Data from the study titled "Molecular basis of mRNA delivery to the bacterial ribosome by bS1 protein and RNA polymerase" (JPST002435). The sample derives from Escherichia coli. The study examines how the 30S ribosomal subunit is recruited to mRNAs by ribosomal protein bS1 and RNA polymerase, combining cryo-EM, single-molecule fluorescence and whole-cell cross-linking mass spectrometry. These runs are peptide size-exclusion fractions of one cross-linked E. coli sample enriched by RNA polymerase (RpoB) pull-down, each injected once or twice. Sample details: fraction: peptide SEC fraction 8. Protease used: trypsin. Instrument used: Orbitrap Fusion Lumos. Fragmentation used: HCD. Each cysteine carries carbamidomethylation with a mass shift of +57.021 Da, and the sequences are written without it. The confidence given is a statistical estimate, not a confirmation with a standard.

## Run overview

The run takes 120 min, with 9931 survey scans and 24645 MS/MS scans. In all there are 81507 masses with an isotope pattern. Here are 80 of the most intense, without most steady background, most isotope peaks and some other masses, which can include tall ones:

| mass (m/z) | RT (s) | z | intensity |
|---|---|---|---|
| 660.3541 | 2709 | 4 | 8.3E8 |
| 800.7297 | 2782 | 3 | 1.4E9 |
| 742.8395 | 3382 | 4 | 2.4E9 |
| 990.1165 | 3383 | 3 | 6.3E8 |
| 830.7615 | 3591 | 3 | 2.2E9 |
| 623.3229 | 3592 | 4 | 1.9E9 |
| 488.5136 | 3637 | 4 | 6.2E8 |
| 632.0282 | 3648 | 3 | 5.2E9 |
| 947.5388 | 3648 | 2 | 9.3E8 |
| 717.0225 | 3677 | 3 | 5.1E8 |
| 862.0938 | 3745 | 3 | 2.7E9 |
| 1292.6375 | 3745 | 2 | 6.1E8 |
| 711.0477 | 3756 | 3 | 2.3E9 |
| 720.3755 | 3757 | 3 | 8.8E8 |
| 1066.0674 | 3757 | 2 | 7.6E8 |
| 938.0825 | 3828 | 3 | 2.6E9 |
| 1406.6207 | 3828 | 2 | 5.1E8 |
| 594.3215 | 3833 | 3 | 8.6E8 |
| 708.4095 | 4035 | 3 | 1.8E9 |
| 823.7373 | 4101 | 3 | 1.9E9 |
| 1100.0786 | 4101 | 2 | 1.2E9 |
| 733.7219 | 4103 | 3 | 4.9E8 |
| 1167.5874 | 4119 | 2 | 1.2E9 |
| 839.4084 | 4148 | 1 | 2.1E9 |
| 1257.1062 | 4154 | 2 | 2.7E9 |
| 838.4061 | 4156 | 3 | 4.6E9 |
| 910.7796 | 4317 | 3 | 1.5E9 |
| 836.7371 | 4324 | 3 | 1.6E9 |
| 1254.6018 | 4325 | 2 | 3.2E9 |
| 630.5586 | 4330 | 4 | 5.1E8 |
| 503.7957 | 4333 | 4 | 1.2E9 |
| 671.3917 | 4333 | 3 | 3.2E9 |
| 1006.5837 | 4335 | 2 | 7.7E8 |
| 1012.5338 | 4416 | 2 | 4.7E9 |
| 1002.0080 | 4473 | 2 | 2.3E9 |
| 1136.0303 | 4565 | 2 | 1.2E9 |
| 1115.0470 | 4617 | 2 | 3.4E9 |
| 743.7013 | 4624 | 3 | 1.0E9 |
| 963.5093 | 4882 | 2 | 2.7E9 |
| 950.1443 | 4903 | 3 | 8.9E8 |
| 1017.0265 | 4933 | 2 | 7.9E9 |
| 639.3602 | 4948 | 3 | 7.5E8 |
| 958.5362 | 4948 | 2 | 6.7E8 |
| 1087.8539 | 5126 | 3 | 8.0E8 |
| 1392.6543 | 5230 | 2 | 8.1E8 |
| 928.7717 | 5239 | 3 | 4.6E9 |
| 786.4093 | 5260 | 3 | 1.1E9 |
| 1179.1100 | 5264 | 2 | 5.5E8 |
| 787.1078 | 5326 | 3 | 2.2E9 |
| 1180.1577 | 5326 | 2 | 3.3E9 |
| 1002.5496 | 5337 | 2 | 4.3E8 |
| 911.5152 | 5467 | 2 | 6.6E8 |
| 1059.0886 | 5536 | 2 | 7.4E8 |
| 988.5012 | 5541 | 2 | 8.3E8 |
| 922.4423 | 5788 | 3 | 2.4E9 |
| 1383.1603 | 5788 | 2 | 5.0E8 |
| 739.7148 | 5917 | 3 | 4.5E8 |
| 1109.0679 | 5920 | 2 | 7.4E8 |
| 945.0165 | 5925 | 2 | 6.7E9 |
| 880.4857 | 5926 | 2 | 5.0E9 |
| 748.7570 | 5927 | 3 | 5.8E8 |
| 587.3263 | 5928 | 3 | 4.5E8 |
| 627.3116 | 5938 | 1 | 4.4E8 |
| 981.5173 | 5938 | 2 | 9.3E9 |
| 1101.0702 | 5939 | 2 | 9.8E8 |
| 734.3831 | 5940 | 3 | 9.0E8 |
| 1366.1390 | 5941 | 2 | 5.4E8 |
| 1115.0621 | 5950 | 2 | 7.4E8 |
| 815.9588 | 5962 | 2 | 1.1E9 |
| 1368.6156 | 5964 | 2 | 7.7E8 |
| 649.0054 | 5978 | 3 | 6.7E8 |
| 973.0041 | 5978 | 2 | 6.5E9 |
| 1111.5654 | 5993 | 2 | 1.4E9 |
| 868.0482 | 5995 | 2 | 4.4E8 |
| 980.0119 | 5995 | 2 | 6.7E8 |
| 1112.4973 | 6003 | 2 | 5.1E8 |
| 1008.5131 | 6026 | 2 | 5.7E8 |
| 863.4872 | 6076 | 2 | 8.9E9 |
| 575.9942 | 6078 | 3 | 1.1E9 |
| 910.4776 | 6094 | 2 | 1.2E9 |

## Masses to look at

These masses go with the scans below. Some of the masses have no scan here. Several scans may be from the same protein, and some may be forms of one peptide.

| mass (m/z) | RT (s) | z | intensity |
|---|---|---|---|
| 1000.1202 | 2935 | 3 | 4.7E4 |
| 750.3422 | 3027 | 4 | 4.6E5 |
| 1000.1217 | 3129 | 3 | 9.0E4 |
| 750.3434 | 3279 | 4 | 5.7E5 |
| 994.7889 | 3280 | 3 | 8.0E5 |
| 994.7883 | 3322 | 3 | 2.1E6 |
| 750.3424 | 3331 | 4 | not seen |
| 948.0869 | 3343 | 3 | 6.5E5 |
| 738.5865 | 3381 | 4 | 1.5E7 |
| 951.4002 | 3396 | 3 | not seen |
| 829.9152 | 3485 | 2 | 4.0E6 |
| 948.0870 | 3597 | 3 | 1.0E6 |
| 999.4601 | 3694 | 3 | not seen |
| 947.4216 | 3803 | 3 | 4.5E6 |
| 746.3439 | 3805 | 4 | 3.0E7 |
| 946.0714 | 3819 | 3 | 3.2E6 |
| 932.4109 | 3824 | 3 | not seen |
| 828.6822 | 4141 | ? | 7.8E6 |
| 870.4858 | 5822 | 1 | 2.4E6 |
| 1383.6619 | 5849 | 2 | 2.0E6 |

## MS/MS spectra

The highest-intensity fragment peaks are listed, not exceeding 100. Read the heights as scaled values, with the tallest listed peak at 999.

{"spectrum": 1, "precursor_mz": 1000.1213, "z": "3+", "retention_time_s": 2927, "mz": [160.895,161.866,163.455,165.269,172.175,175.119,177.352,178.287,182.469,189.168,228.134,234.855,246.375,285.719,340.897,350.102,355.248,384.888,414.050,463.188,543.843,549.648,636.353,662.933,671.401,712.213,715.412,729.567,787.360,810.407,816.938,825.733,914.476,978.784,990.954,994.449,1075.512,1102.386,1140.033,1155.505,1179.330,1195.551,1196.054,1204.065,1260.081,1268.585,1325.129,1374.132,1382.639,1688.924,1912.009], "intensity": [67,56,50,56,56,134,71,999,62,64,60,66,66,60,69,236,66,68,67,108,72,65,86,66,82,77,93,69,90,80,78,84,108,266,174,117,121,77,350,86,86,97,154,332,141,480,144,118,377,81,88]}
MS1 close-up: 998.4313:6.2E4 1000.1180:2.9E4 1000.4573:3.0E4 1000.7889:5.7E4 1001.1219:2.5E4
First choice: SM(ox)DLEQECEQLREELNE(me)TNSETKR
Estimated confidence: 10%
Lower-ranked matches: SM(ox)DLEQECEQLRE(me)ELNETNSETKR (10%); SM(ox)DLEQECEQLREE(me)LNETNSETKR (10%); SM(ox)DLEQECEQLREELNETNSE(me)TKR (10%)
From: DNA-directed RNA polymerase subunit beta' (rpoC, P0A8T8), if the peptide is right
Identified fragments (first sequence):
| m/z | ion |
|---|---|
| 175.119 | y1 |
| 228.134 | int LN |
| 350.102 | b3 |
| 463.188 | b4 |
| 810.407 | y13++ |
| 978.784 | parent-CH4SO+++ |
| 994.449 | parent-NH3+++ |
| 1075.512 | y17++ |
| 1140.033 | y18++ |
| 1195.551 | y19-NH3++ |
| 1196.054 | y19-NH3++ isotope |
| 1204.065 | y19++ |
| 1260.081 | y20-NH3++ |
| 1268.585 | y20++ |
| 1325.129 | y21++ |
| 1374.132 | y22-NH3++ |
| 1382.639 | y22++ |

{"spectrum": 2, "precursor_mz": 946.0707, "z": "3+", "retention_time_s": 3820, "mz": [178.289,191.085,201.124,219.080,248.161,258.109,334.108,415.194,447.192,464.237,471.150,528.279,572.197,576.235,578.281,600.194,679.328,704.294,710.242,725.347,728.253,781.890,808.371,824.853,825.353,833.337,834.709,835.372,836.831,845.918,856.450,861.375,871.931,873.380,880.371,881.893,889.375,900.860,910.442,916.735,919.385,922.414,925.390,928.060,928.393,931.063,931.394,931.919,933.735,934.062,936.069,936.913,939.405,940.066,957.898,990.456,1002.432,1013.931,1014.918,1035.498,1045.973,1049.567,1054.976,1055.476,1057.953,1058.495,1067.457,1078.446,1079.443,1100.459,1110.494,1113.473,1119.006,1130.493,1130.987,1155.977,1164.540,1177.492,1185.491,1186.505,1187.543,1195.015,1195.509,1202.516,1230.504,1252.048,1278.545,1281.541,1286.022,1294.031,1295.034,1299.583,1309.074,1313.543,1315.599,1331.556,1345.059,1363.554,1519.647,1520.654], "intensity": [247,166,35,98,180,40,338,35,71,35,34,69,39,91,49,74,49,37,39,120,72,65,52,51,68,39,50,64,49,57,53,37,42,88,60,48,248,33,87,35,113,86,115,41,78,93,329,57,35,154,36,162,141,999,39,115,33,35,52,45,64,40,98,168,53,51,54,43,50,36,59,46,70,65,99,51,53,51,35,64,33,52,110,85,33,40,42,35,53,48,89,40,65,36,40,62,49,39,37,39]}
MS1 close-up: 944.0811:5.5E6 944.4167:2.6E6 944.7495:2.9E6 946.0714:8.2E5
First choice: SMDLEQECEQLREELNETNSETK, carrying an aluminium ion in place of three protons (+23.958 Da) at an undetermined site
Estimated confidence: 90%
From: DNA-directed RNA polymerase subunit beta' (rpoC, P0A8T8)
Identified fragments:
| m/z | ion |
|---|---|
| 191.085 | a2 |
| 219.080 | b2 |
| 248.161 | y2 |
| 258.109 | int QE |
| 334.108 | b3 |
| 415.194 | int REE |
| 447.192 | b4 |
| 464.237 | y4 |
| 528.279 | int LREE |
| 572.197 | a5 |
| 578.281 | y5 |
| 600.194 | b5 |
| 679.328 | y6 |
| 710.242 | b6-H2O |
| 725.347 | y12++ |
| 728.253 | b6 |
| 781.890 | y13++ |
| 808.371 | y7 |
| 836.831 | b13++ |
| 845.918 | y14++ |
| 873.380 | y21+++ |
| 910.442 | y15++ |
| 922.414 | y8 |
| 940.066 | parent-H2O+++ |
| 957.898 | b15++ |
| 990.456 | y16++ |
| 1014.918 | b16++ |
| 1035.498 | y9 |
| 1045.973 | y17-H2O++ |
| 1054.976 | y17++ |
| 1055.476 | y17++ isotope |
| 1079.443 | b17++ |
| 1110.494 | y18-NH3++ |
| 1119.006 | y18++ |
| 1164.540 | y10 |
| 1186.505 | y19-H2O++ |
| 1195.509 | y19++ |
| 1230.504 | b20++ |
| 1252.048 | y20++ |
| 1286.022 | b21-H2O++ |
| 1295.034 | b21++ |

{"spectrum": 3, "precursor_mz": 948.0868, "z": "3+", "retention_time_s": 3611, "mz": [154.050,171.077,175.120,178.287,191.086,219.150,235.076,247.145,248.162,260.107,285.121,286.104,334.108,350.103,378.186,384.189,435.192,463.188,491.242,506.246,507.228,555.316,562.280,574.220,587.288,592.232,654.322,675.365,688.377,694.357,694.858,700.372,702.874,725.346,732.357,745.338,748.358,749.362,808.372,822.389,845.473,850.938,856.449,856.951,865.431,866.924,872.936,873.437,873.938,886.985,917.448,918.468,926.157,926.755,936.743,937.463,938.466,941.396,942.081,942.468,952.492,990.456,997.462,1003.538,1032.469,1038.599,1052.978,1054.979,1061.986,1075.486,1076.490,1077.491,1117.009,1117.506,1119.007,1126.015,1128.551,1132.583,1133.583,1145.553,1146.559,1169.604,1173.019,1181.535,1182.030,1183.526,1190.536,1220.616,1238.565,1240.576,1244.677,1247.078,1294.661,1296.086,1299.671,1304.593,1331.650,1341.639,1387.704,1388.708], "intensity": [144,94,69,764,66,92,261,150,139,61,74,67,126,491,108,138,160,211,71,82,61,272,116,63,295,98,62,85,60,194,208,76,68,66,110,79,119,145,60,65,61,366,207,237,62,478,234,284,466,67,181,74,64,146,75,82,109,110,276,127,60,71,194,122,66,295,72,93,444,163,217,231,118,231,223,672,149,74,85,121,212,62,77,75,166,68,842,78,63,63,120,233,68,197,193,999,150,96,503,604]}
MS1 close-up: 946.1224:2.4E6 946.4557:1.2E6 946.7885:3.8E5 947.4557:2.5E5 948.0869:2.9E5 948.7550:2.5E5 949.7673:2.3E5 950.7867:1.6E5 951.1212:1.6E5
First choice: SM(ox)DLEQECE(me)QLREELNETNSETK
Estimated confidence: 5%
Lower-ranked matches: SM(ox)DLEQECEQLRE(me)ELNETNSETK (5%); SM(ox)DLEQECEQLREE(me)LNETNSETK (5%); SM(ox)DLEQECEQLREELNE(me)TNSETK (5%)
From: DNA-directed RNA polymerase subunit beta' (rpoC, P0A8T8), if the peptide is right
Identified fragments (first sequence):
| m/z | ion |
|---|---|
| 171.077 | b2-CH4SO |
| 235.076 | b2 |
| 248.162 | y2 |
| 286.104 | b3-CH4SO |
| 350.103 | b3 |
| 435.192 | a4 |
| 463.188 | b4 |
| 574.220 | b5-H2O |
| 592.232 | b5 |
| 725.346 | y12++ |
| 808.372 | y7 |
| 917.448 | y15++ |
| 926.755 | parent-CH4SO+++ |
| 942.081 | parent-H2O+++ |
| 997.462 | y16++ |
| 1052.978 | y17-H2O++ |
| 1061.986 | y17++ |
| 1117.009 | y18-H2O++ |
| 1117.506 | y18-NH3++ |
| 1126.015 | y18++ |
| 1181.535 | y19-H2O++ |
| 1182.030 | y19-NH3++ |
| 1190.536 | y19++ |
| 1238.565 | y20-NH3++ |
| 1247.078 | y20++ |
| 1296.086 | y21-NH3++ |
| 1304.593 | y21++ |

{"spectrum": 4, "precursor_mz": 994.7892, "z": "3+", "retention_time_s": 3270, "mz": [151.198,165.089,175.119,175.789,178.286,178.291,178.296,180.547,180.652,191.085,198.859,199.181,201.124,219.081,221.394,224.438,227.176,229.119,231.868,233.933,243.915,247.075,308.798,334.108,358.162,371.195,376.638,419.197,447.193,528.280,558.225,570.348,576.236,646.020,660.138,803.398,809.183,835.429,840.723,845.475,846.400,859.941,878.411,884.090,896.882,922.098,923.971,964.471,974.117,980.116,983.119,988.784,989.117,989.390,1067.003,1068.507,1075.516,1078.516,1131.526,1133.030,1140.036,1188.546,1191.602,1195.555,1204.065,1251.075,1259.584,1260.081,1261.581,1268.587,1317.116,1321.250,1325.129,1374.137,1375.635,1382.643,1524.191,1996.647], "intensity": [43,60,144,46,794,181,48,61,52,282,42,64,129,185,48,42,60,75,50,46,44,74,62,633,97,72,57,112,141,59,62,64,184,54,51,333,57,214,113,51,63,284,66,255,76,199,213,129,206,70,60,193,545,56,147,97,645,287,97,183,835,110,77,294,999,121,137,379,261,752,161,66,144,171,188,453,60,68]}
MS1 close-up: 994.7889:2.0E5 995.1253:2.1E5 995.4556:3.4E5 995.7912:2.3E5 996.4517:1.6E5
Relative to scan 2, the neutral mass is about 146.16 Da heavier. The peaks in common include that scan's b2, b3 and b4. Moved by the same mass, divided by the ion's charge: scan 2's y19++ to 1268.587 (y20++ here), y20++ to 1325.129 (y21++ here), y21+++ to 922.098 (y22+++ here).
First choice: SMDLEQECE(me)QLREELNETNSETKR
Estimated confidence: 65%
Lower-ranked matches: SMDLEQE(me)CEQLREELNETNSETKR (20%)
From: DNA-directed RNA polymerase subunit beta' (rpoC, P0A8T8)
Identified fragments (first sequence):
| m/z | ion |
|---|---|
| 175.119 | y1 |
| 191.085 | a2 |
| 201.124 | int DL-CO |
| 219.081 | b2 |
| 229.119 | int DL |
| 247.075 | int MD |
| 334.108 | b3 |
| 358.162 | int DLE |
| 371.195 | int LEQ |
| 419.197 | a4 |
| 447.193 | b4 |
| 528.280 | int LREE |
| 558.225 | b5-H2O |
| 576.236 | b5 |
| 803.398 | y13++ |
| 835.429 | y7 |
| 859.941 | y14++ |
| 922.098 | y22+++ |
| 923.971 | y15++ |
| 964.471 | y8 |
| 988.784 | parent-H2O+++ |
| 989.117 | parent-NH3+++ |
| 1067.003 | y17-NH3++ |
| 1075.516 | y17++ |
| 1078.516 | y9 |
| 1131.526 | y18-NH3++ |
| 1140.036 | y18++ |
| 1191.602 | y10 |
| 1195.555 | y19-NH3++ |
| 1204.065 | y19++ |
| 1259.584 | y20-H2O++ |
| 1260.081 | y20-NH3++ |
| 1268.587 | y20++ |
| 1325.129 | y21++ |
| 1374.137 | y22-NH3++ |
| 1382.643 | y22++ |

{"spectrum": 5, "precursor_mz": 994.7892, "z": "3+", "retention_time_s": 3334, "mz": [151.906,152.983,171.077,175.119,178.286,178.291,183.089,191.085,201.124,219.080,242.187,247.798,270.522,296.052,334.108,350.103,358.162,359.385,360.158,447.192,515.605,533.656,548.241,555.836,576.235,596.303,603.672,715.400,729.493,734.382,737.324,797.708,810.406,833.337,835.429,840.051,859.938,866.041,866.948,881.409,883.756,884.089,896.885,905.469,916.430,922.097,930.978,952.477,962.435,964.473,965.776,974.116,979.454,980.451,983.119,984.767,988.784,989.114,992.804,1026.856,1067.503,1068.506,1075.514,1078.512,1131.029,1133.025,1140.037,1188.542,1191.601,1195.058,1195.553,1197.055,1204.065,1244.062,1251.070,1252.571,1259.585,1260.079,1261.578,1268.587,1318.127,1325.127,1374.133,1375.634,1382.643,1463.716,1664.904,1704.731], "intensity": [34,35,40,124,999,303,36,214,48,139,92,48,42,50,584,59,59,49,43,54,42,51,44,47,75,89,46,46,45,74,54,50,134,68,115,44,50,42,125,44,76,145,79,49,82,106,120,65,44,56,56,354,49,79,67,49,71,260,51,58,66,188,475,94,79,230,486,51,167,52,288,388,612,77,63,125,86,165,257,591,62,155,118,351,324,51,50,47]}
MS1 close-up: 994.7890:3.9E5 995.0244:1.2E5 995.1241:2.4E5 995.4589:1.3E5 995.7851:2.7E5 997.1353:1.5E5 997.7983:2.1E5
First choice: SMDLEQECEQLRE(me)ELNETNSETKR
Estimated confidence: 40%
Lower-ranked matches: SMDLEQECEQLREE(me)LNETNSETKR (40%); SMDLEQECEQLR(me)EELNETNSETKR (10%)
From: DNA-directed RNA polymerase subunit beta' (rpoC, P0A8T8)
Identified fragments (first sequence):
| m/z | ion |
|---|---|
| 175.119 | y1 |
| 191.085 | a2 |
| 219.080 | b2 |
| 334.108 | b3 |
| 358.162 | int DLE |
| 360.158 | int MDL |
| 447.192 | b4 |
| 548.241 | a5 |
| 576.235 | b5 |
| 596.303 | y10++ |
| 734.382 | y6 |
| 810.406 | y13++ |
| 833.337 | b7 |
| 835.429 | y7 |
| 866.948 | y14++ |
| 883.756 | y21+++ |
| 884.089 | y21+++ isotope |
| 922.097 | y22+++ |
| 930.978 | y15++ |
| 964.473 | y8 |
| 965.776 | y23+++ |
| 988.784 | parent-H2O+++ |
| 989.114 | parent-NH3+++ |
| 1075.514 | y17++ |
| 1078.512 | y9 |
| 1131.029 | y18-H2O++ |
| 1140.037 | y18++ |
| 1191.601 | y10 |
| 1195.058 | y19-H2O++ |
| 1195.553 | y19-NH3++ |
| 1204.065 | y19++ |
| 1259.585 | y20-H2O++ |
| 1260.079 | y20-NH3++ |
| 1268.587 | y20++ |
| 1325.127 | y21++ |
| 1374.133 | y22-NH3++ |
| 1382.643 | y22++ |

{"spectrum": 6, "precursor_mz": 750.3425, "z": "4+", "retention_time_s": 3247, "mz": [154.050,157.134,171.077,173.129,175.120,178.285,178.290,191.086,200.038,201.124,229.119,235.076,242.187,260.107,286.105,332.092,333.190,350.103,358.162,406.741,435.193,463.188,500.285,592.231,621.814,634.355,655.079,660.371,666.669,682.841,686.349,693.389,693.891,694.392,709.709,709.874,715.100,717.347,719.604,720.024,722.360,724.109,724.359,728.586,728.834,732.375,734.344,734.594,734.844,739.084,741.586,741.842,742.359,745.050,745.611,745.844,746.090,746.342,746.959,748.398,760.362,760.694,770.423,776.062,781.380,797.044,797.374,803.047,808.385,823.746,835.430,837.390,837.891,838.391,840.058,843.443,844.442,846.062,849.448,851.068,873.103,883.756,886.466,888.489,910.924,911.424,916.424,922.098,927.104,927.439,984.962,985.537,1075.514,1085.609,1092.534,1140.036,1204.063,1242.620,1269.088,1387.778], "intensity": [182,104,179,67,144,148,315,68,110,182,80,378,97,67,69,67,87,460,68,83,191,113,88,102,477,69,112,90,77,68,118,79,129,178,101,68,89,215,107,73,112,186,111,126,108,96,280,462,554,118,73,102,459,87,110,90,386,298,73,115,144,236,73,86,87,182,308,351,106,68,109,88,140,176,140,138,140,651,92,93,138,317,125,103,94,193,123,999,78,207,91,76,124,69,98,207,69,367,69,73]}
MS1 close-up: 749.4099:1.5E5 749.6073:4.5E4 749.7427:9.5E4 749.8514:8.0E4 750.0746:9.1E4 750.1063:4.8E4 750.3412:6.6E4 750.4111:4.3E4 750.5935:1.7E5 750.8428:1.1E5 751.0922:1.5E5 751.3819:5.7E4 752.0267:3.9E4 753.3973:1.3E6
First choice: SM(ox)DLEQECEQLREELNETNSE(me)TKR
Estimated confidence: 35%
From: DNA-directed RNA polymerase subunit beta' (rpoC, P0A8T8), if the peptide is right
Identified fragments:
| m/z | ion |
|---|---|
| 171.077 | b2-CH4SO |
| 175.120 | y1 |
| 235.076 | b2 |
| 286.105 | b3-CH4SO |
| 332.092 | b3-H2O |
| 350.103 | b3 |
| 358.162 | int DLE |
| 435.193 | a4 |
| 463.188 | b4 |
| 592.231 | b5 |
| 634.355 | y5 |
| 717.347 | y17+++ |
| 728.586 | y23++++ |
| 728.834 | y23++++ isotope |
| 734.344 | parent-CH4SO++++ |
| 734.594 | parent-CH4SO++++ isotope |
| 734.844 | parent-CH4SO++++ 2nd isotope |
| 745.844 | parent-H2O++++ |
| 746.090 | parent-NH3++++ |
| 746.342 | parent-NH3++++ isotope |
| 748.398 | y6 |
| 760.362 | y18+++ |
| 760.694 | y18+++ isotope |
| 803.047 | y19+++ |
| 846.062 | y20+++ |
| 849.448 | y7 |
| 883.756 | y21+++ |
| 922.098 | y22+++ |
| 1075.514 | y17++ |
| 1092.534 | y9 |
| 1140.036 | y18++ |
| 1204.063 | y19++ |

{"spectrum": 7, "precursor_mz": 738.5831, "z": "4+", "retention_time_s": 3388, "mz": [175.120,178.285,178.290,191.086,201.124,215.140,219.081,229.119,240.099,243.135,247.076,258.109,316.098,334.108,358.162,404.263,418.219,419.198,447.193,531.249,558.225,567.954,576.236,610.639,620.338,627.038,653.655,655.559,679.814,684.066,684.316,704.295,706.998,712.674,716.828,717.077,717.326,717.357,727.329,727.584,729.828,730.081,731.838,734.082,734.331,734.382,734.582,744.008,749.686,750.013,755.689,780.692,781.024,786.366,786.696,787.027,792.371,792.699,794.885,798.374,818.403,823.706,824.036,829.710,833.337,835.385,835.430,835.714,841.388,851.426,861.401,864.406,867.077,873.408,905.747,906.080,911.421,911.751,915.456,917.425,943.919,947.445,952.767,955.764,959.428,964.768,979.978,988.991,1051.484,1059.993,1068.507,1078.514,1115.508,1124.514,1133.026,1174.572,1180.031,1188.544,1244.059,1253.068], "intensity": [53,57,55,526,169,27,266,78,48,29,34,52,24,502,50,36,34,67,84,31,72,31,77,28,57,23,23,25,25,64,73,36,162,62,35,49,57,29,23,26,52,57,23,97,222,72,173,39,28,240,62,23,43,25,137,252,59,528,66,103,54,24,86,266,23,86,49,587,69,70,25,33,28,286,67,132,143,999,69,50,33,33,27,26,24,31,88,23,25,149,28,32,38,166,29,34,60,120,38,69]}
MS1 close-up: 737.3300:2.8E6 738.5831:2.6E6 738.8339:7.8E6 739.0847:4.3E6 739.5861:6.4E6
Compared with scan 2, this peptide measures about 115.11 Da heavier. The peaks in common include that scan's b2, b3 and b4. Moved by the same mass, divided by the ion's charge: that scan's y19++ to 1253.068 (y20++ here), y21+++ to 911.751 (y22+++ here).
First choice: SMDLEQECEQLREELN(-nh3)ETNSETKR
Estimated confidence: 65%
From: DNA-directed RNA polymerase subunit beta' (rpoC, P0A8T8), if the peptide is right
Identified fragments:
| m/z | ion |
|---|---|
| 175.120 | y1 |
| 191.086 | a2 |
| 201.124 | int DL-CO |
| 215.140 | int LE-CO |
| 219.081 | b2 |
| 229.119 | int DL |
| 240.099 | int EQ-H2O |
| 243.135 | int LE |
| 247.076 | int MD |
| 258.109 | int EQ |
| 316.098 | b3-H2O |
| 334.108 | b3 |
| 358.162 | int DLE |
| 404.263 | y3 |
| 418.219 | y7++ |
| 419.198 | a4 |
| 447.193 | b4 |
| 531.249 | y9++ |
| 558.225 | b5-H2O |
| 567.954 | y14+++ |
| 576.236 | b5 |
| 610.639 | y15+++ |
| 620.338 | y5 |
| 653.655 | y16+++ |
| 684.066 | y22++++ |
| 684.316 | y22++++ isotope |
| 704.295 | b6 |
| 706.998 | y17+++ |
| 716.828 | y12++ |
| 717.326 | y12++ isotope |
| 717.357 | y6-NH3 |
| 734.082 | parent-H2O++++ |
| 734.331 | parent-NH3++++ |
| 734.382 | y6 |
| 734.582 | parent-NH3++++ isotope |
| 750.013 | y18+++ |
| 786.366 | y13-NH3++ |
| 792.699 | y19+++ |
| 794.885 | y13++ |
| 818.403 | y7-NH3 |
| 833.337 | b7 |
| 835.430 | y7 |
| 835.714 | y20+++ |
| 851.426 | y14++ |
| 873.408 | y21+++ |
| 911.751 | y22+++ |
| 915.456 | y15++ |
| 947.445 | y8-NH3 |
| 979.978 | y16++ |
| 1051.484 | y17-NH3++ |
| 1059.993 | y17++ |
| 1115.508 | y18-H2O++ |
| 1124.514 | y18++ |
| 1174.572 | y10 |
| 1180.031 | y19-NH3++ |
| 1188.544 | y19++ |
| 1244.059 | y20-H2O++ |
| 1253.068 | y20++ |

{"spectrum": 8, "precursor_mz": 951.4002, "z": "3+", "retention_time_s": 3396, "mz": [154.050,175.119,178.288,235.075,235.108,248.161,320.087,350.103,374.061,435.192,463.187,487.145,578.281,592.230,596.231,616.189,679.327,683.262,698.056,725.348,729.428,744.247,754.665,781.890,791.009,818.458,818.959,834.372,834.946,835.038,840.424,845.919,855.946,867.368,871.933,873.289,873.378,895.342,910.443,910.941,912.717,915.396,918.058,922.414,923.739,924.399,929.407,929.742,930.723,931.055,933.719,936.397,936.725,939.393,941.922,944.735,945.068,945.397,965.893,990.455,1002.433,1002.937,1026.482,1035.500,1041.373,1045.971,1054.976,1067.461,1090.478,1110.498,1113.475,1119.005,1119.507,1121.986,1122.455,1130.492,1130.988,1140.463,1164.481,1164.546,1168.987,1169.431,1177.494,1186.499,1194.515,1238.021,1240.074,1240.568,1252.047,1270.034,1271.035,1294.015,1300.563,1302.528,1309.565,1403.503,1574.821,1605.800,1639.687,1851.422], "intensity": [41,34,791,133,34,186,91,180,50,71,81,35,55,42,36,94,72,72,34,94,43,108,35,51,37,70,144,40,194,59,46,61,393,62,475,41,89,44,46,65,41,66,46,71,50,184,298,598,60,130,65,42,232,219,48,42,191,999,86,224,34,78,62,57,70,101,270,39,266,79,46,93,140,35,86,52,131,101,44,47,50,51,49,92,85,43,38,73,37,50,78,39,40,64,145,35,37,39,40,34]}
Against scan 2, the neutral mass is about 15.99 Da heavier. Recurring here: that scan's y13++, y14++, y15++, y16++, y17++, y18++, y20++ and y21+++. Shifted by that mass: scan 2's b2 to 235.075, b3 to 350.103, b4 to 463.187, b5 to 616.189, b6 to 744.247.
First choice: SM(ox)DLEQECEQLREELNETNSETK and an aluminium ion in place of three protons (+23.958 Da), position not fixed by the fragments
Estimated confidence: 90%
From: DNA-directed RNA polymerase subunit beta' (rpoC, P0A8T8)
Identified fragments:
| m/z | ion |
|---|---|
| 235.075 | b2 |
| 248.161 | y2 |
| 350.103 | b3 |
| 435.192 | a4 |
| 463.187 | b4 |
| 578.281 | y5 |
| 616.189 | b5 |
| 679.327 | y6 |
| 725.348 | y12++ |
| 744.247 | b6 |
| 781.890 | y13++ |
| 835.038 | y20+++ |
| 845.919 | y14++ |
| 873.289 | b7 |
| 873.378 | y21+++ |
| 910.443 | y15++ |
| 910.941 | y15++ isotope |
| 922.414 | y8 |
| 945.397 | parent-H2O+++ |
| 965.893 | b15++ |
| 990.455 | y16++ |
| 1035.500 | y9 |
| 1045.971 | y17-H2O++ |
| 1054.976 | y17++ |
| 1110.498 | y18-NH3++ |
| 1119.005 | y18++ |
| 1119.507 | y18++ isotope |
| 1164.546 | y10 |
| 1186.499 | y19-H2O++ |
| 1252.047 | y20++ |
| 1294.015 | b21-H2O++ |
| 1300.563 | y21-H2O++ |
| 1309.565 | y21++ |
| 1403.503 | b11 |

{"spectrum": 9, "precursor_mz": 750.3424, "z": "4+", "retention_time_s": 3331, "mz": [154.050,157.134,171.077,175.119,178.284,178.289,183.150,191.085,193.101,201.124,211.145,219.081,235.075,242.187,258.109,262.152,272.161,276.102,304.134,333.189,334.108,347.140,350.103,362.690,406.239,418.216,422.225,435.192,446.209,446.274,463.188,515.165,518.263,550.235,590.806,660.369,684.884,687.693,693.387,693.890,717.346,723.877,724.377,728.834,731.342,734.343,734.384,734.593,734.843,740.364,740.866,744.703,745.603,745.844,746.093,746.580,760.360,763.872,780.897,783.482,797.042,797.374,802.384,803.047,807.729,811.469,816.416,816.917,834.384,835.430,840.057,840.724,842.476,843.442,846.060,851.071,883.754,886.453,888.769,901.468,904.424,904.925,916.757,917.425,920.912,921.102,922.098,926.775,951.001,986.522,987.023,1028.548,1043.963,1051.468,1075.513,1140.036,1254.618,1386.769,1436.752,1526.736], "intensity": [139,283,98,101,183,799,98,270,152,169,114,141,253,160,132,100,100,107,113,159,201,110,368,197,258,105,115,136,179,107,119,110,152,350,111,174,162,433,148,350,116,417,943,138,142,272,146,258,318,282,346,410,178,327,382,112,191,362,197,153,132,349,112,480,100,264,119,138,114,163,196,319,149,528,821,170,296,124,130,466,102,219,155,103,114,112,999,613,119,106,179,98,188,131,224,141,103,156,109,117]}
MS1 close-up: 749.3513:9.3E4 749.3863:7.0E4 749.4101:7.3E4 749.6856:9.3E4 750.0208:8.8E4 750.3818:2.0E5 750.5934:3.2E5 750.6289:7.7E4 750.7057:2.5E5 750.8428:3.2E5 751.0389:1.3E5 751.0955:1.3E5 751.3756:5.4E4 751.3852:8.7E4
First choice: SM(ox)DLEQECEQLREELNE(me)TNSETKR
Estimated confidence: 10%
Lower-ranked matches: SM(ox)DLEQECEQLREE(me)LNETNSETKR (10%); SM(ox)DLEQECE(me)QLREELNETNSETKR (10%); SM(ox)DLEQECEQLRE(me)ELNETNSETKR (10%)
From: DNA-directed RNA polymerase subunit beta' (rpoC, P0A8T8), if the peptide is right
Identified fragments (first sequence):
| m/z | ion |
|---|---|
| 171.077 | b2-CH4SO |
| 175.119 | y1 |
| 235.075 | b2 |
| 350.103 | b3 |
| 418.216 | y7++ |
| 435.192 | a4 |
| 463.188 | b4 |
| 717.346 | y17+++ |
| 734.343 | parent-CH4SO++++ |
| 734.384 | y6 |
| 734.593 | parent-CH4SO++++ isotope |
| 734.843 | parent-CH4SO++++ 2nd isotope |
| 745.844 | parent-H2O++++ |
| 746.093 | parent-NH3++++ |
| 760.360 | y18+++ |
| 803.047 | y19+++ |
| 835.430 | y7 |
| 846.060 | y20+++ |
| 883.754 | y21+++ |
| 922.098 | y22+++ |
| 1075.513 | y17++ |
| 1140.036 | y18++ |

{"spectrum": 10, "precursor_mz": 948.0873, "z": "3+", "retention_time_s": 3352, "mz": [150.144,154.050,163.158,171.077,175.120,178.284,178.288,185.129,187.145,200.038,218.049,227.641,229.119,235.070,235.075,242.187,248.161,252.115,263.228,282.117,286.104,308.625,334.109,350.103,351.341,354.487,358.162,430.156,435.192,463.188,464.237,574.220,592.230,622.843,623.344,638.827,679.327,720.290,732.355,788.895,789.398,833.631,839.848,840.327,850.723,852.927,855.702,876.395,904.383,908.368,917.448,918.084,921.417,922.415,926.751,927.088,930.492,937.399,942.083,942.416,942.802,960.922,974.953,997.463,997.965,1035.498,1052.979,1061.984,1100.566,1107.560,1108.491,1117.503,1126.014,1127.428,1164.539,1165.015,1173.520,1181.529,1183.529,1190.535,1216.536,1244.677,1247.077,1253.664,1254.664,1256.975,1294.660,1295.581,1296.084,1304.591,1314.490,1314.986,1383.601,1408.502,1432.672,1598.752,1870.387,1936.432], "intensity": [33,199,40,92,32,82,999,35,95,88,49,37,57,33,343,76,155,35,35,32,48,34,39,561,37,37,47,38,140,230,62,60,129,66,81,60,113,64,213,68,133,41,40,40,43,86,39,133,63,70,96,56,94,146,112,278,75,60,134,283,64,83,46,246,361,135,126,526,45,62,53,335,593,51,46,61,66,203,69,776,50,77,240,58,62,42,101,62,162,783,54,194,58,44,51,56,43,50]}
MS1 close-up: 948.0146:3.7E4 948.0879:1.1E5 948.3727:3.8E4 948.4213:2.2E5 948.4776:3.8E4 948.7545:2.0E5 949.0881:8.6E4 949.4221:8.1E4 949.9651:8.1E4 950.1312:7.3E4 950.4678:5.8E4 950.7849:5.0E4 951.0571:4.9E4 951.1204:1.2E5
Against scan 8, the neutral mass is about 9.94 Da lighter. Shared peaks include that scan's b2, b3, b4, y2, y6, y8, y9 and y10. Moved by the same mass, divided by the ion's charge: that scan's b15++ to 960.922, y20++ to 1247.077, y21++ to 1304.591.
First choice: SM(ox)DLEQECEQLRE(me)ELNETNSETK
Estimated confidence: 55%
Lower-ranked matches: SM(ox)DLEQECEQLR(me)EELNETNSETK (30%)
From: DNA-directed RNA polymerase subunit beta' (rpoC, P0A8T8)
Identified fragments (first sequence):
| m/z | ion |
|---|---|
| 171.077 | b2-CH4SO |
| 229.119 | int DL |
| 235.075 | b2 |
| 248.161 | y2 |
| 286.104 | b3-CH4SO |
| 350.103 | b3 |
| 358.162 | int DLE |
| 435.192 | a4 |
| 463.188 | b4 |
| 464.237 | y4 |
| 574.220 | b5-H2O |
| 592.230 | b5 |
| 679.327 | y6 |
| 720.290 | b6 |
| 732.355 | y12++ |
| 788.895 | y13++ |
| 852.927 | y14++ |
| 904.383 | b14++ |
| 917.448 | y15++ |
| 922.415 | y8 |
| 926.751 | parent-CH4SO+++ |
| 927.088 | parent-CH4SO+++ isotope |
| 942.083 | parent-H2O+++ |
| 942.416 | parent-NH3+++ |
| 960.922 | b15++ |
| 997.463 | y16++ |
| 997.965 | y16++ isotope |
| 1035.498 | y9 |
| 1052.979 | y17-H2O++ |
| 1061.984 | y17++ |
| 1117.503 | y18-NH3++ |
| 1126.014 | y18++ |
| 1164.539 | y10 |
| 1181.529 | y19-H2O++ |
| 1190.535 | y19++ |
| 1247.077 | y20++ |
| 1295.581 | y21-H2O++ |
| 1296.084 | y21-NH3++ |
| 1304.591 | y21++ |

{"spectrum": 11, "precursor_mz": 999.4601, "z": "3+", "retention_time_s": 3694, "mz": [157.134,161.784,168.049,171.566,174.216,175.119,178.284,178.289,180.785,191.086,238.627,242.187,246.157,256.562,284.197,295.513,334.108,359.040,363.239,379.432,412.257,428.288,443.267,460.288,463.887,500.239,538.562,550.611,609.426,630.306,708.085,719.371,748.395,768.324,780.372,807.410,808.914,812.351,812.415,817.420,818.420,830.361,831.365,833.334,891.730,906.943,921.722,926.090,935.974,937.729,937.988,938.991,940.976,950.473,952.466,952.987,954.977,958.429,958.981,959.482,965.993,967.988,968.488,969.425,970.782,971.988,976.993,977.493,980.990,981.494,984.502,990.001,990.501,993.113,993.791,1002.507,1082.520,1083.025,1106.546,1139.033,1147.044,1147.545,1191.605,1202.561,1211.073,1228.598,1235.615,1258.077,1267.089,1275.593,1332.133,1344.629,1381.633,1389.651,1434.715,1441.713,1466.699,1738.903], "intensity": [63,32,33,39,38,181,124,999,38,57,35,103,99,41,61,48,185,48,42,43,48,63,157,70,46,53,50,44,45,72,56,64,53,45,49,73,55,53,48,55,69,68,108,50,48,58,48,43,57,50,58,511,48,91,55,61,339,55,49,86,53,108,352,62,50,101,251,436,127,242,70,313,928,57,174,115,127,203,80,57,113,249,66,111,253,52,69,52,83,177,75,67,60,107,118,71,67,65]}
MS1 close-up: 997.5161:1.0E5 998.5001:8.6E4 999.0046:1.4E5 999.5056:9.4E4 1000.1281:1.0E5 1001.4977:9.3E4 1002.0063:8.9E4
Against scan 2, this peptide measures about 160.17 Da heavier. Shared peaks include that scan's b3. Shifted by that mass, divided by the ion's charge: scan 2's y19++ to 1275.593 (y20++ here), y20++ to 1332.133 (y21++ here).
First choice: SMDLEQECEQLREELNE(me)TNSE(me)TKR
Estimated confidence: 70%
Lower-ranked matches: SMDLEQECEQLREELNE(me)TNSETK(me)R (10%)
From: DNA-directed RNA polymerase subunit beta' (rpoC, P0A8T8), if the peptide is right
Identified fragments (first sequence):
| m/z | ion |
|---|---|
| 175.119 | y1 |
| 191.086 | a2 |
| 334.108 | b3 |
| 748.395 | y6 |
| 817.420 | y13++ |
| 833.334 | b7 |
| 937.988 | y15++ |
| 993.791 | parent-NH3+++ |
| 1002.507 | y16++ |
| 1082.520 | y17++ |
| 1083.025 | y17++ isotope |
| 1106.546 | y9 |
| 1147.044 | y18++ |
| 1147.545 | y18++ isotope |
| 1202.561 | y19-NH3++ |
| 1211.073 | y19++ |
| 1267.089 | y20-NH3++ |
| 1275.593 | y20++ |
| 1332.133 | y21++ |
| 1389.651 | y22++ |

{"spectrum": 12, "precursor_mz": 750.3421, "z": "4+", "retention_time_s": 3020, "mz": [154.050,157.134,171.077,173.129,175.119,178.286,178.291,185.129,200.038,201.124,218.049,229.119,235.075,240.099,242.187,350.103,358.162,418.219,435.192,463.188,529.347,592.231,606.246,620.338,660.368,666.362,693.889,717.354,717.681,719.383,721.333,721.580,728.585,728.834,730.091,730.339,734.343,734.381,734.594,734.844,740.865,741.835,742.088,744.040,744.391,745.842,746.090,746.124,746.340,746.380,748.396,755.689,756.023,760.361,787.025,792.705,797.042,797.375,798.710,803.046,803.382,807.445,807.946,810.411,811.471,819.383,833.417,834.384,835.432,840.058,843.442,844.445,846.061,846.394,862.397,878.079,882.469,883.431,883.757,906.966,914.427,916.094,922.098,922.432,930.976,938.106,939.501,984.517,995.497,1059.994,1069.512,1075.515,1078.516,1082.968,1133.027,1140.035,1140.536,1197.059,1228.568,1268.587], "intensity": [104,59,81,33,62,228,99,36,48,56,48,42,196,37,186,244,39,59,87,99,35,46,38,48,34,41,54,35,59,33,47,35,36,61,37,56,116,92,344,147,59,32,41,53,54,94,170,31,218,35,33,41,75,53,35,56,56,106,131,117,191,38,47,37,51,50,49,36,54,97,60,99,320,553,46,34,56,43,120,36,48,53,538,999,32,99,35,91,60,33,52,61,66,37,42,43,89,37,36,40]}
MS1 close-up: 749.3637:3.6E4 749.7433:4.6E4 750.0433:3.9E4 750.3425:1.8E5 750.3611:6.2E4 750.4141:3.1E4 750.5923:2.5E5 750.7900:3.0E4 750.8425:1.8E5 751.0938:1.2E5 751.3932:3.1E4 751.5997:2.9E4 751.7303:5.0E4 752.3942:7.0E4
First choice: SM(ox)DLEQECEQLREE(me)LNETNSETKR
Estimated confidence: 35%
Lower-ranked matches: SM(ox)DLEQECEQLRE(me)ELNETNSETKR (35%); SM(ox)DLEQECEQLR(me)EELNETNSETKR (20%)
From: DNA-directed RNA polymerase subunit beta' (rpoC, P0A8T8)
Identified fragments (first sequence):
| m/z | ion |
|---|---|
| 171.077 | b2-CH4SO |
| 175.119 | y1 |
| 235.075 | b2 |
| 350.103 | b3 |
| 358.162 | int DLE |
| 418.219 | y7++ |
| 435.192 | a4 |
| 463.188 | b4 |
| 592.231 | b5 |
| 620.338 | y5 |
| 728.585 | y23++++ |
| 728.834 | y23++++ isotope |
| 734.343 | parent-CH4SO++++ |
| 734.381 | y6 |
| 734.594 | parent-CH4SO++++ isotope |
| 734.844 | parent-CH4SO++++ 2nd isotope |
| 745.842 | parent-H2O++++ |
| 746.090 | parent-NH3++++ |
| 746.340 | parent-NH3++++ isotope |
| 760.361 | y18+++ |
| 803.046 | y19+++ |
| 803.382 | y19+++ isotope |
| 810.411 | y13++ |
| 835.432 | y7 |
| 846.061 | y20+++ |
| 846.394 | y20+++ isotope |
| 883.757 | y21+++ |
| 922.098 | y22+++ |
| 922.432 | y22+++ isotope |
| 930.976 | y15++ |
| 995.497 | y16++ |
| 1075.515 | y17++ |
| 1078.516 | y9 |
| 1140.035 | y18++ |
| 1140.536 | y18++ isotope |
| 1268.587 | y20++ |

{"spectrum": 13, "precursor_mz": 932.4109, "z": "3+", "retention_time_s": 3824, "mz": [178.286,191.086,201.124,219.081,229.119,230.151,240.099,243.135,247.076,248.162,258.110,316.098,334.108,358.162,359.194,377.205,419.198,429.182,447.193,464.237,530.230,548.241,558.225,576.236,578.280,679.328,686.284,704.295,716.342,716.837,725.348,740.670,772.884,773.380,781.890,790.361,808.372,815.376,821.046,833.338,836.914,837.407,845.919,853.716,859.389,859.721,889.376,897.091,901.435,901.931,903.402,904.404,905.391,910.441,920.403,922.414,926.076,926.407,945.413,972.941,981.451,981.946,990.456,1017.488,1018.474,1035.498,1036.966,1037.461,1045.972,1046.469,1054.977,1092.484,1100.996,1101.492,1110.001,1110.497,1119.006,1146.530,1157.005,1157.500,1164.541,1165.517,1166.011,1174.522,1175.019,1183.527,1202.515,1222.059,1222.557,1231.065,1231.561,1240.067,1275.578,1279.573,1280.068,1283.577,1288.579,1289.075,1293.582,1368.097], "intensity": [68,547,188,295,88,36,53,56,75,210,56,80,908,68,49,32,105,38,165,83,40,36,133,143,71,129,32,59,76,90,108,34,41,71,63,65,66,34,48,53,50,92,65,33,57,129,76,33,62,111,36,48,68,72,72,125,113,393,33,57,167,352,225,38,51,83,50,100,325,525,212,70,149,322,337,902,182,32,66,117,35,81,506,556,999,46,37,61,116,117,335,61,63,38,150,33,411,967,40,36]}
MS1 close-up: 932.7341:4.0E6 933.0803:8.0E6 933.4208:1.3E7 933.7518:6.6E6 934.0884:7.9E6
First choice: none found

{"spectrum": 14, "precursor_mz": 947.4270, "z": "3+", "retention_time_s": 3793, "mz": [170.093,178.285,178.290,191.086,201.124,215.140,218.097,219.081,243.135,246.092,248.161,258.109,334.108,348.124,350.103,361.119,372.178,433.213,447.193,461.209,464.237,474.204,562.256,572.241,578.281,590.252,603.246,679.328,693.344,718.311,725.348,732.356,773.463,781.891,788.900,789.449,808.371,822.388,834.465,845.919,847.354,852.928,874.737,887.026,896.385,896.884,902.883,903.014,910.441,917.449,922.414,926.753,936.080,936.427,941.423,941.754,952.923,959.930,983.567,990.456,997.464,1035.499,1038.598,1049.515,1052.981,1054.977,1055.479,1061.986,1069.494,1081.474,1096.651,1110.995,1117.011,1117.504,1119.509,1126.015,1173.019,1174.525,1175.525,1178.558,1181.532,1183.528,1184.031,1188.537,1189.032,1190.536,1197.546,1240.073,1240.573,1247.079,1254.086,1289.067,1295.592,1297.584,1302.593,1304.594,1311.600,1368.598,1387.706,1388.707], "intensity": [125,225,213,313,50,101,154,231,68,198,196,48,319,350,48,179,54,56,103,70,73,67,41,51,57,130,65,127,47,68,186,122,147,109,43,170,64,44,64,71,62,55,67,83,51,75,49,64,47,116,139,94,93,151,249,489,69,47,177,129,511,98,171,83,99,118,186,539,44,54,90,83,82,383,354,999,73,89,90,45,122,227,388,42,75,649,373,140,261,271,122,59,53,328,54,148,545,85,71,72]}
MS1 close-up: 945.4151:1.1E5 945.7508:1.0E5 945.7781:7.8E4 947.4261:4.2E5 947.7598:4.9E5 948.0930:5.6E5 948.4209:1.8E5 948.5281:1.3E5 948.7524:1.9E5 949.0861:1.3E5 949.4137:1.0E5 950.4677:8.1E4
First choice: unknown

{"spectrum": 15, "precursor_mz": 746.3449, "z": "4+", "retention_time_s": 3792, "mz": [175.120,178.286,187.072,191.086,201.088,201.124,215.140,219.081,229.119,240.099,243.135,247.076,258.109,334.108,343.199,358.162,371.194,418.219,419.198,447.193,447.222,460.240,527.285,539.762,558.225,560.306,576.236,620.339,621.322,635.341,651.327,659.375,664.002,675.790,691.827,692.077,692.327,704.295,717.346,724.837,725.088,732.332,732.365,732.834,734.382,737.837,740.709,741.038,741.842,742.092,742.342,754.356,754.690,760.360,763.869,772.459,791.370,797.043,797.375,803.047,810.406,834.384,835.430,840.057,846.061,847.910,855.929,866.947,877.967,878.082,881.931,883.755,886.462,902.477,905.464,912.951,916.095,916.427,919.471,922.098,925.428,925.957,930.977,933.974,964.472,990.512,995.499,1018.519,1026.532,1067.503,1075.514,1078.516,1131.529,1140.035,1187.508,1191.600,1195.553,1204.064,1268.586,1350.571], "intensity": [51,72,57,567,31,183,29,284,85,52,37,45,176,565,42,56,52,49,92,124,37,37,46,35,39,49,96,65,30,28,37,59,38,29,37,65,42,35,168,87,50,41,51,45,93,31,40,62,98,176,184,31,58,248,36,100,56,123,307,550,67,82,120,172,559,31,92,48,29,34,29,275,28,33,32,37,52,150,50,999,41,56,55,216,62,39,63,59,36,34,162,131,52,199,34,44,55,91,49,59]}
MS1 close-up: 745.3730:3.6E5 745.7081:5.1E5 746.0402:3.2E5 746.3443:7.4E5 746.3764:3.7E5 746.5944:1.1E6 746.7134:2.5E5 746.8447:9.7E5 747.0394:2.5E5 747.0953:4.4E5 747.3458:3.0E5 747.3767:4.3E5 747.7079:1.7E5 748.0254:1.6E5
First choice: SMDLEQECEQLRE(me)ELNETNSETKR
Estimated confidence: 40%
Lower-ranked matches: SMDLEQECEQLREE(me)LNETNSETKR (40%); SMDLEQECEQLR(me)EELNETNSETKR (15%)
From: DNA-directed RNA polymerase subunit beta' (rpoC, P0A8T8)
Identified fragments (first sequence):
| m/z | ion |
|---|---|
| 175.120 | y1 |
| 191.086 | a2 |
| 201.124 | int DL-CO |
| 215.140 | int LE-CO |
| 219.081 | b2 |
| 229.119 | int DL |
| 240.099 | int EQ-H2O |
| 243.135 | int LE |
| 247.076 | int MD |
| 258.109 | int EQ |
| 334.108 | b3 |
| 358.162 | int DLE |
| 371.194 | int LEQ |
| 418.219 | y7++ |
| 419.198 | a4 |
| 447.193 | b4 |
| 539.762 | y9++ |
| 558.225 | b5-H2O |
| 576.236 | b5 |
| 620.339 | y5 |
| 664.002 | y16+++ |
| 691.827 | y22++++ |
| 692.077 | y22++++ isotope |
| 692.327 | y22++++ 2nd isotope |
| 704.295 | b6 |
| 717.346 | y17+++ |
| 734.382 | y6 |
| 741.842 | parent-H2O++++ |
| 742.092 | parent-NH3++++ |
| 742.342 | parent-NH3++++ isotope |
| 760.360 | y18+++ |
| 803.047 | y19+++ |
| 810.406 | y13++ |
| 835.430 | y7 |
| 846.061 | y20+++ |
| 866.947 | y14++ |
| 883.755 | y21+++ |
| 922.098 | y22+++ |
| 930.977 | y15++ |
| 964.472 | y8 |
| 995.499 | y16++ |
| 1075.514 | y17++ |
| 1078.516 | y9 |
| 1131.529 | y18-NH3++ |
| 1140.035 | y18++ |
| 1191.600 | y10 |
| 1195.553 | y19-NH3++ |
| 1204.064 | y19++ |
| 1268.586 | y20++ |

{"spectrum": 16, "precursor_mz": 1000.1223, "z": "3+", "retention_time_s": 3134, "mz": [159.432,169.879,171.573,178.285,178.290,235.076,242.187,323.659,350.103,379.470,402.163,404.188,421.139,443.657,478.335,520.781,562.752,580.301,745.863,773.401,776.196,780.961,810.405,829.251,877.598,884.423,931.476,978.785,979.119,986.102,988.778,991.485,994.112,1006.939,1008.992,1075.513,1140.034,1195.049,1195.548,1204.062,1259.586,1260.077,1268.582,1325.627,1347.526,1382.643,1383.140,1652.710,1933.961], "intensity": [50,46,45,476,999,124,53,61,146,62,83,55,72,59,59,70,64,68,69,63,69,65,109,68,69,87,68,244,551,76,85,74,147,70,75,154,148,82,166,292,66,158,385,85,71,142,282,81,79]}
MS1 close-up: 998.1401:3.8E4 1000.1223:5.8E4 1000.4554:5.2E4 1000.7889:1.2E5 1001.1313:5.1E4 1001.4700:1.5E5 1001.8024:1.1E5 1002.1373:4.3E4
First choice: SM(ox)DLEQECEQLREELNE(me)TNSETKR
Estimated confidence: 10%
Lower-ranked matches: SM(ox)DLEQECEQLRE(me)ELNETNSETKR (10%); SM(ox)DLEQECEQLREE(me)LNETNSETKR (10%); SM(ox)DLEQECEQLREELNETNSE(me)TKR (10%)
From: DNA-directed RNA polymerase subunit beta' (rpoC, P0A8T8), if the peptide is right
Identified fragments (first sequence):
| m/z | ion |
|---|---|
| 235.076 | b2 |
| 350.103 | b3 |
| 810.405 | y13++ |
| 978.785 | parent-CH4SO+++ |
| 979.119 | parent-CH4SO+++ isotope |
| 994.112 | parent-H2O+++ |
| 1075.513 | y17++ |
| 1140.034 | y18++ |
| 1195.049 | y19-H2O++ |
| 1195.548 | y19-NH3++ |
| 1204.062 | y19++ |
| 1259.586 | y20-H2O++ |
| 1260.077 | y20-NH3++ |
| 1268.582 | y20++ |
| 1382.643 | y22++ |
| 1383.140 | y22++ isotope |

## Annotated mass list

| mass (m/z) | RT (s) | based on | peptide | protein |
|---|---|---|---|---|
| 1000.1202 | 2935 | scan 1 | SM(ox)DLEQECEQLREELNE(me)TNSETKR (only a guess) | rpoC, if the peptide is right |
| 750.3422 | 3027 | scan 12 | SM(ox)DLEQECEQLREE(me)LNETNSETKR (site uncertain) | rpoC |
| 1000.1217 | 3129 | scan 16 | SM(ox)DLEQECEQLREELNE(me)TNSETKR (only a guess) | rpoC, if the peptide is right |
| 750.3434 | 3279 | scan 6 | SM(ox)DLEQECEQLREELNETNSE(me)TKR (only a guess) | rpoC, if the peptide is right |
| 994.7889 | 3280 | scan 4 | SMDLEQECE(me)QLREELNETNSETKR (site uncertain) | rpoC |
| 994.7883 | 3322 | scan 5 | SMDLEQECEQLRE(me)ELNETNSETKR (site uncertain) | rpoC |
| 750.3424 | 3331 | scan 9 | SM(ox)DLEQECEQLREELNE(me)TNSETKR (only a guess) | rpoC, if the peptide is right |
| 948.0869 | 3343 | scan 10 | SM(ox)DLEQECEQLRE(me)ELNETNSETK (site uncertain) | rpoC |
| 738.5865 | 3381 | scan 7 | SMDLEQECEQLREELN(-nh3)ETNSETKR (uncertain) | rpoC, if the peptide is right |
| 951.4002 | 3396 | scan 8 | SM(ox)DLEQECEQLREELNETNSETK with an aluminium ion in place of three protons (+23.958 Da); the site is not settled | rpoC |
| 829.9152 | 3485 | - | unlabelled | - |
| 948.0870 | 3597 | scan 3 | SM(ox)DLEQECE(me)QLREELNETNSETK (only a guess) | rpoC, if the peptide is right |
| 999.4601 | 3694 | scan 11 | SMDLEQECEQLREELNE(me)TNSE(me)TKR (uncertain) | rpoC, if the peptide is right |
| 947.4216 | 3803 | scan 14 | unlabelled | - |
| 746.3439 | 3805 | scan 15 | SMDLEQECEQLRE(me)ELNETNSETKR (site uncertain) | rpoC |
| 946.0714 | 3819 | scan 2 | SMDLEQECEQLREELNETNSETK plus an aluminium ion in place of three protons (+23.958 Da), site not determined | rpoC |
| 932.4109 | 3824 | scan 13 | unlabelled | - |
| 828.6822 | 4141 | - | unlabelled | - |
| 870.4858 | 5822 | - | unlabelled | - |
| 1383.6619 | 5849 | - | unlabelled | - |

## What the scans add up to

- Scans 2, 4, 5, 8, 10, 12 and 15: 2 peptides of DNA-directed RNA polymerase subunit beta' (rpoC, P0A8T8). These scans cover residues 191-214 of its 1407 residues. Scans 1, 3, 6, 7, 9, 11 and 16 may belong here too.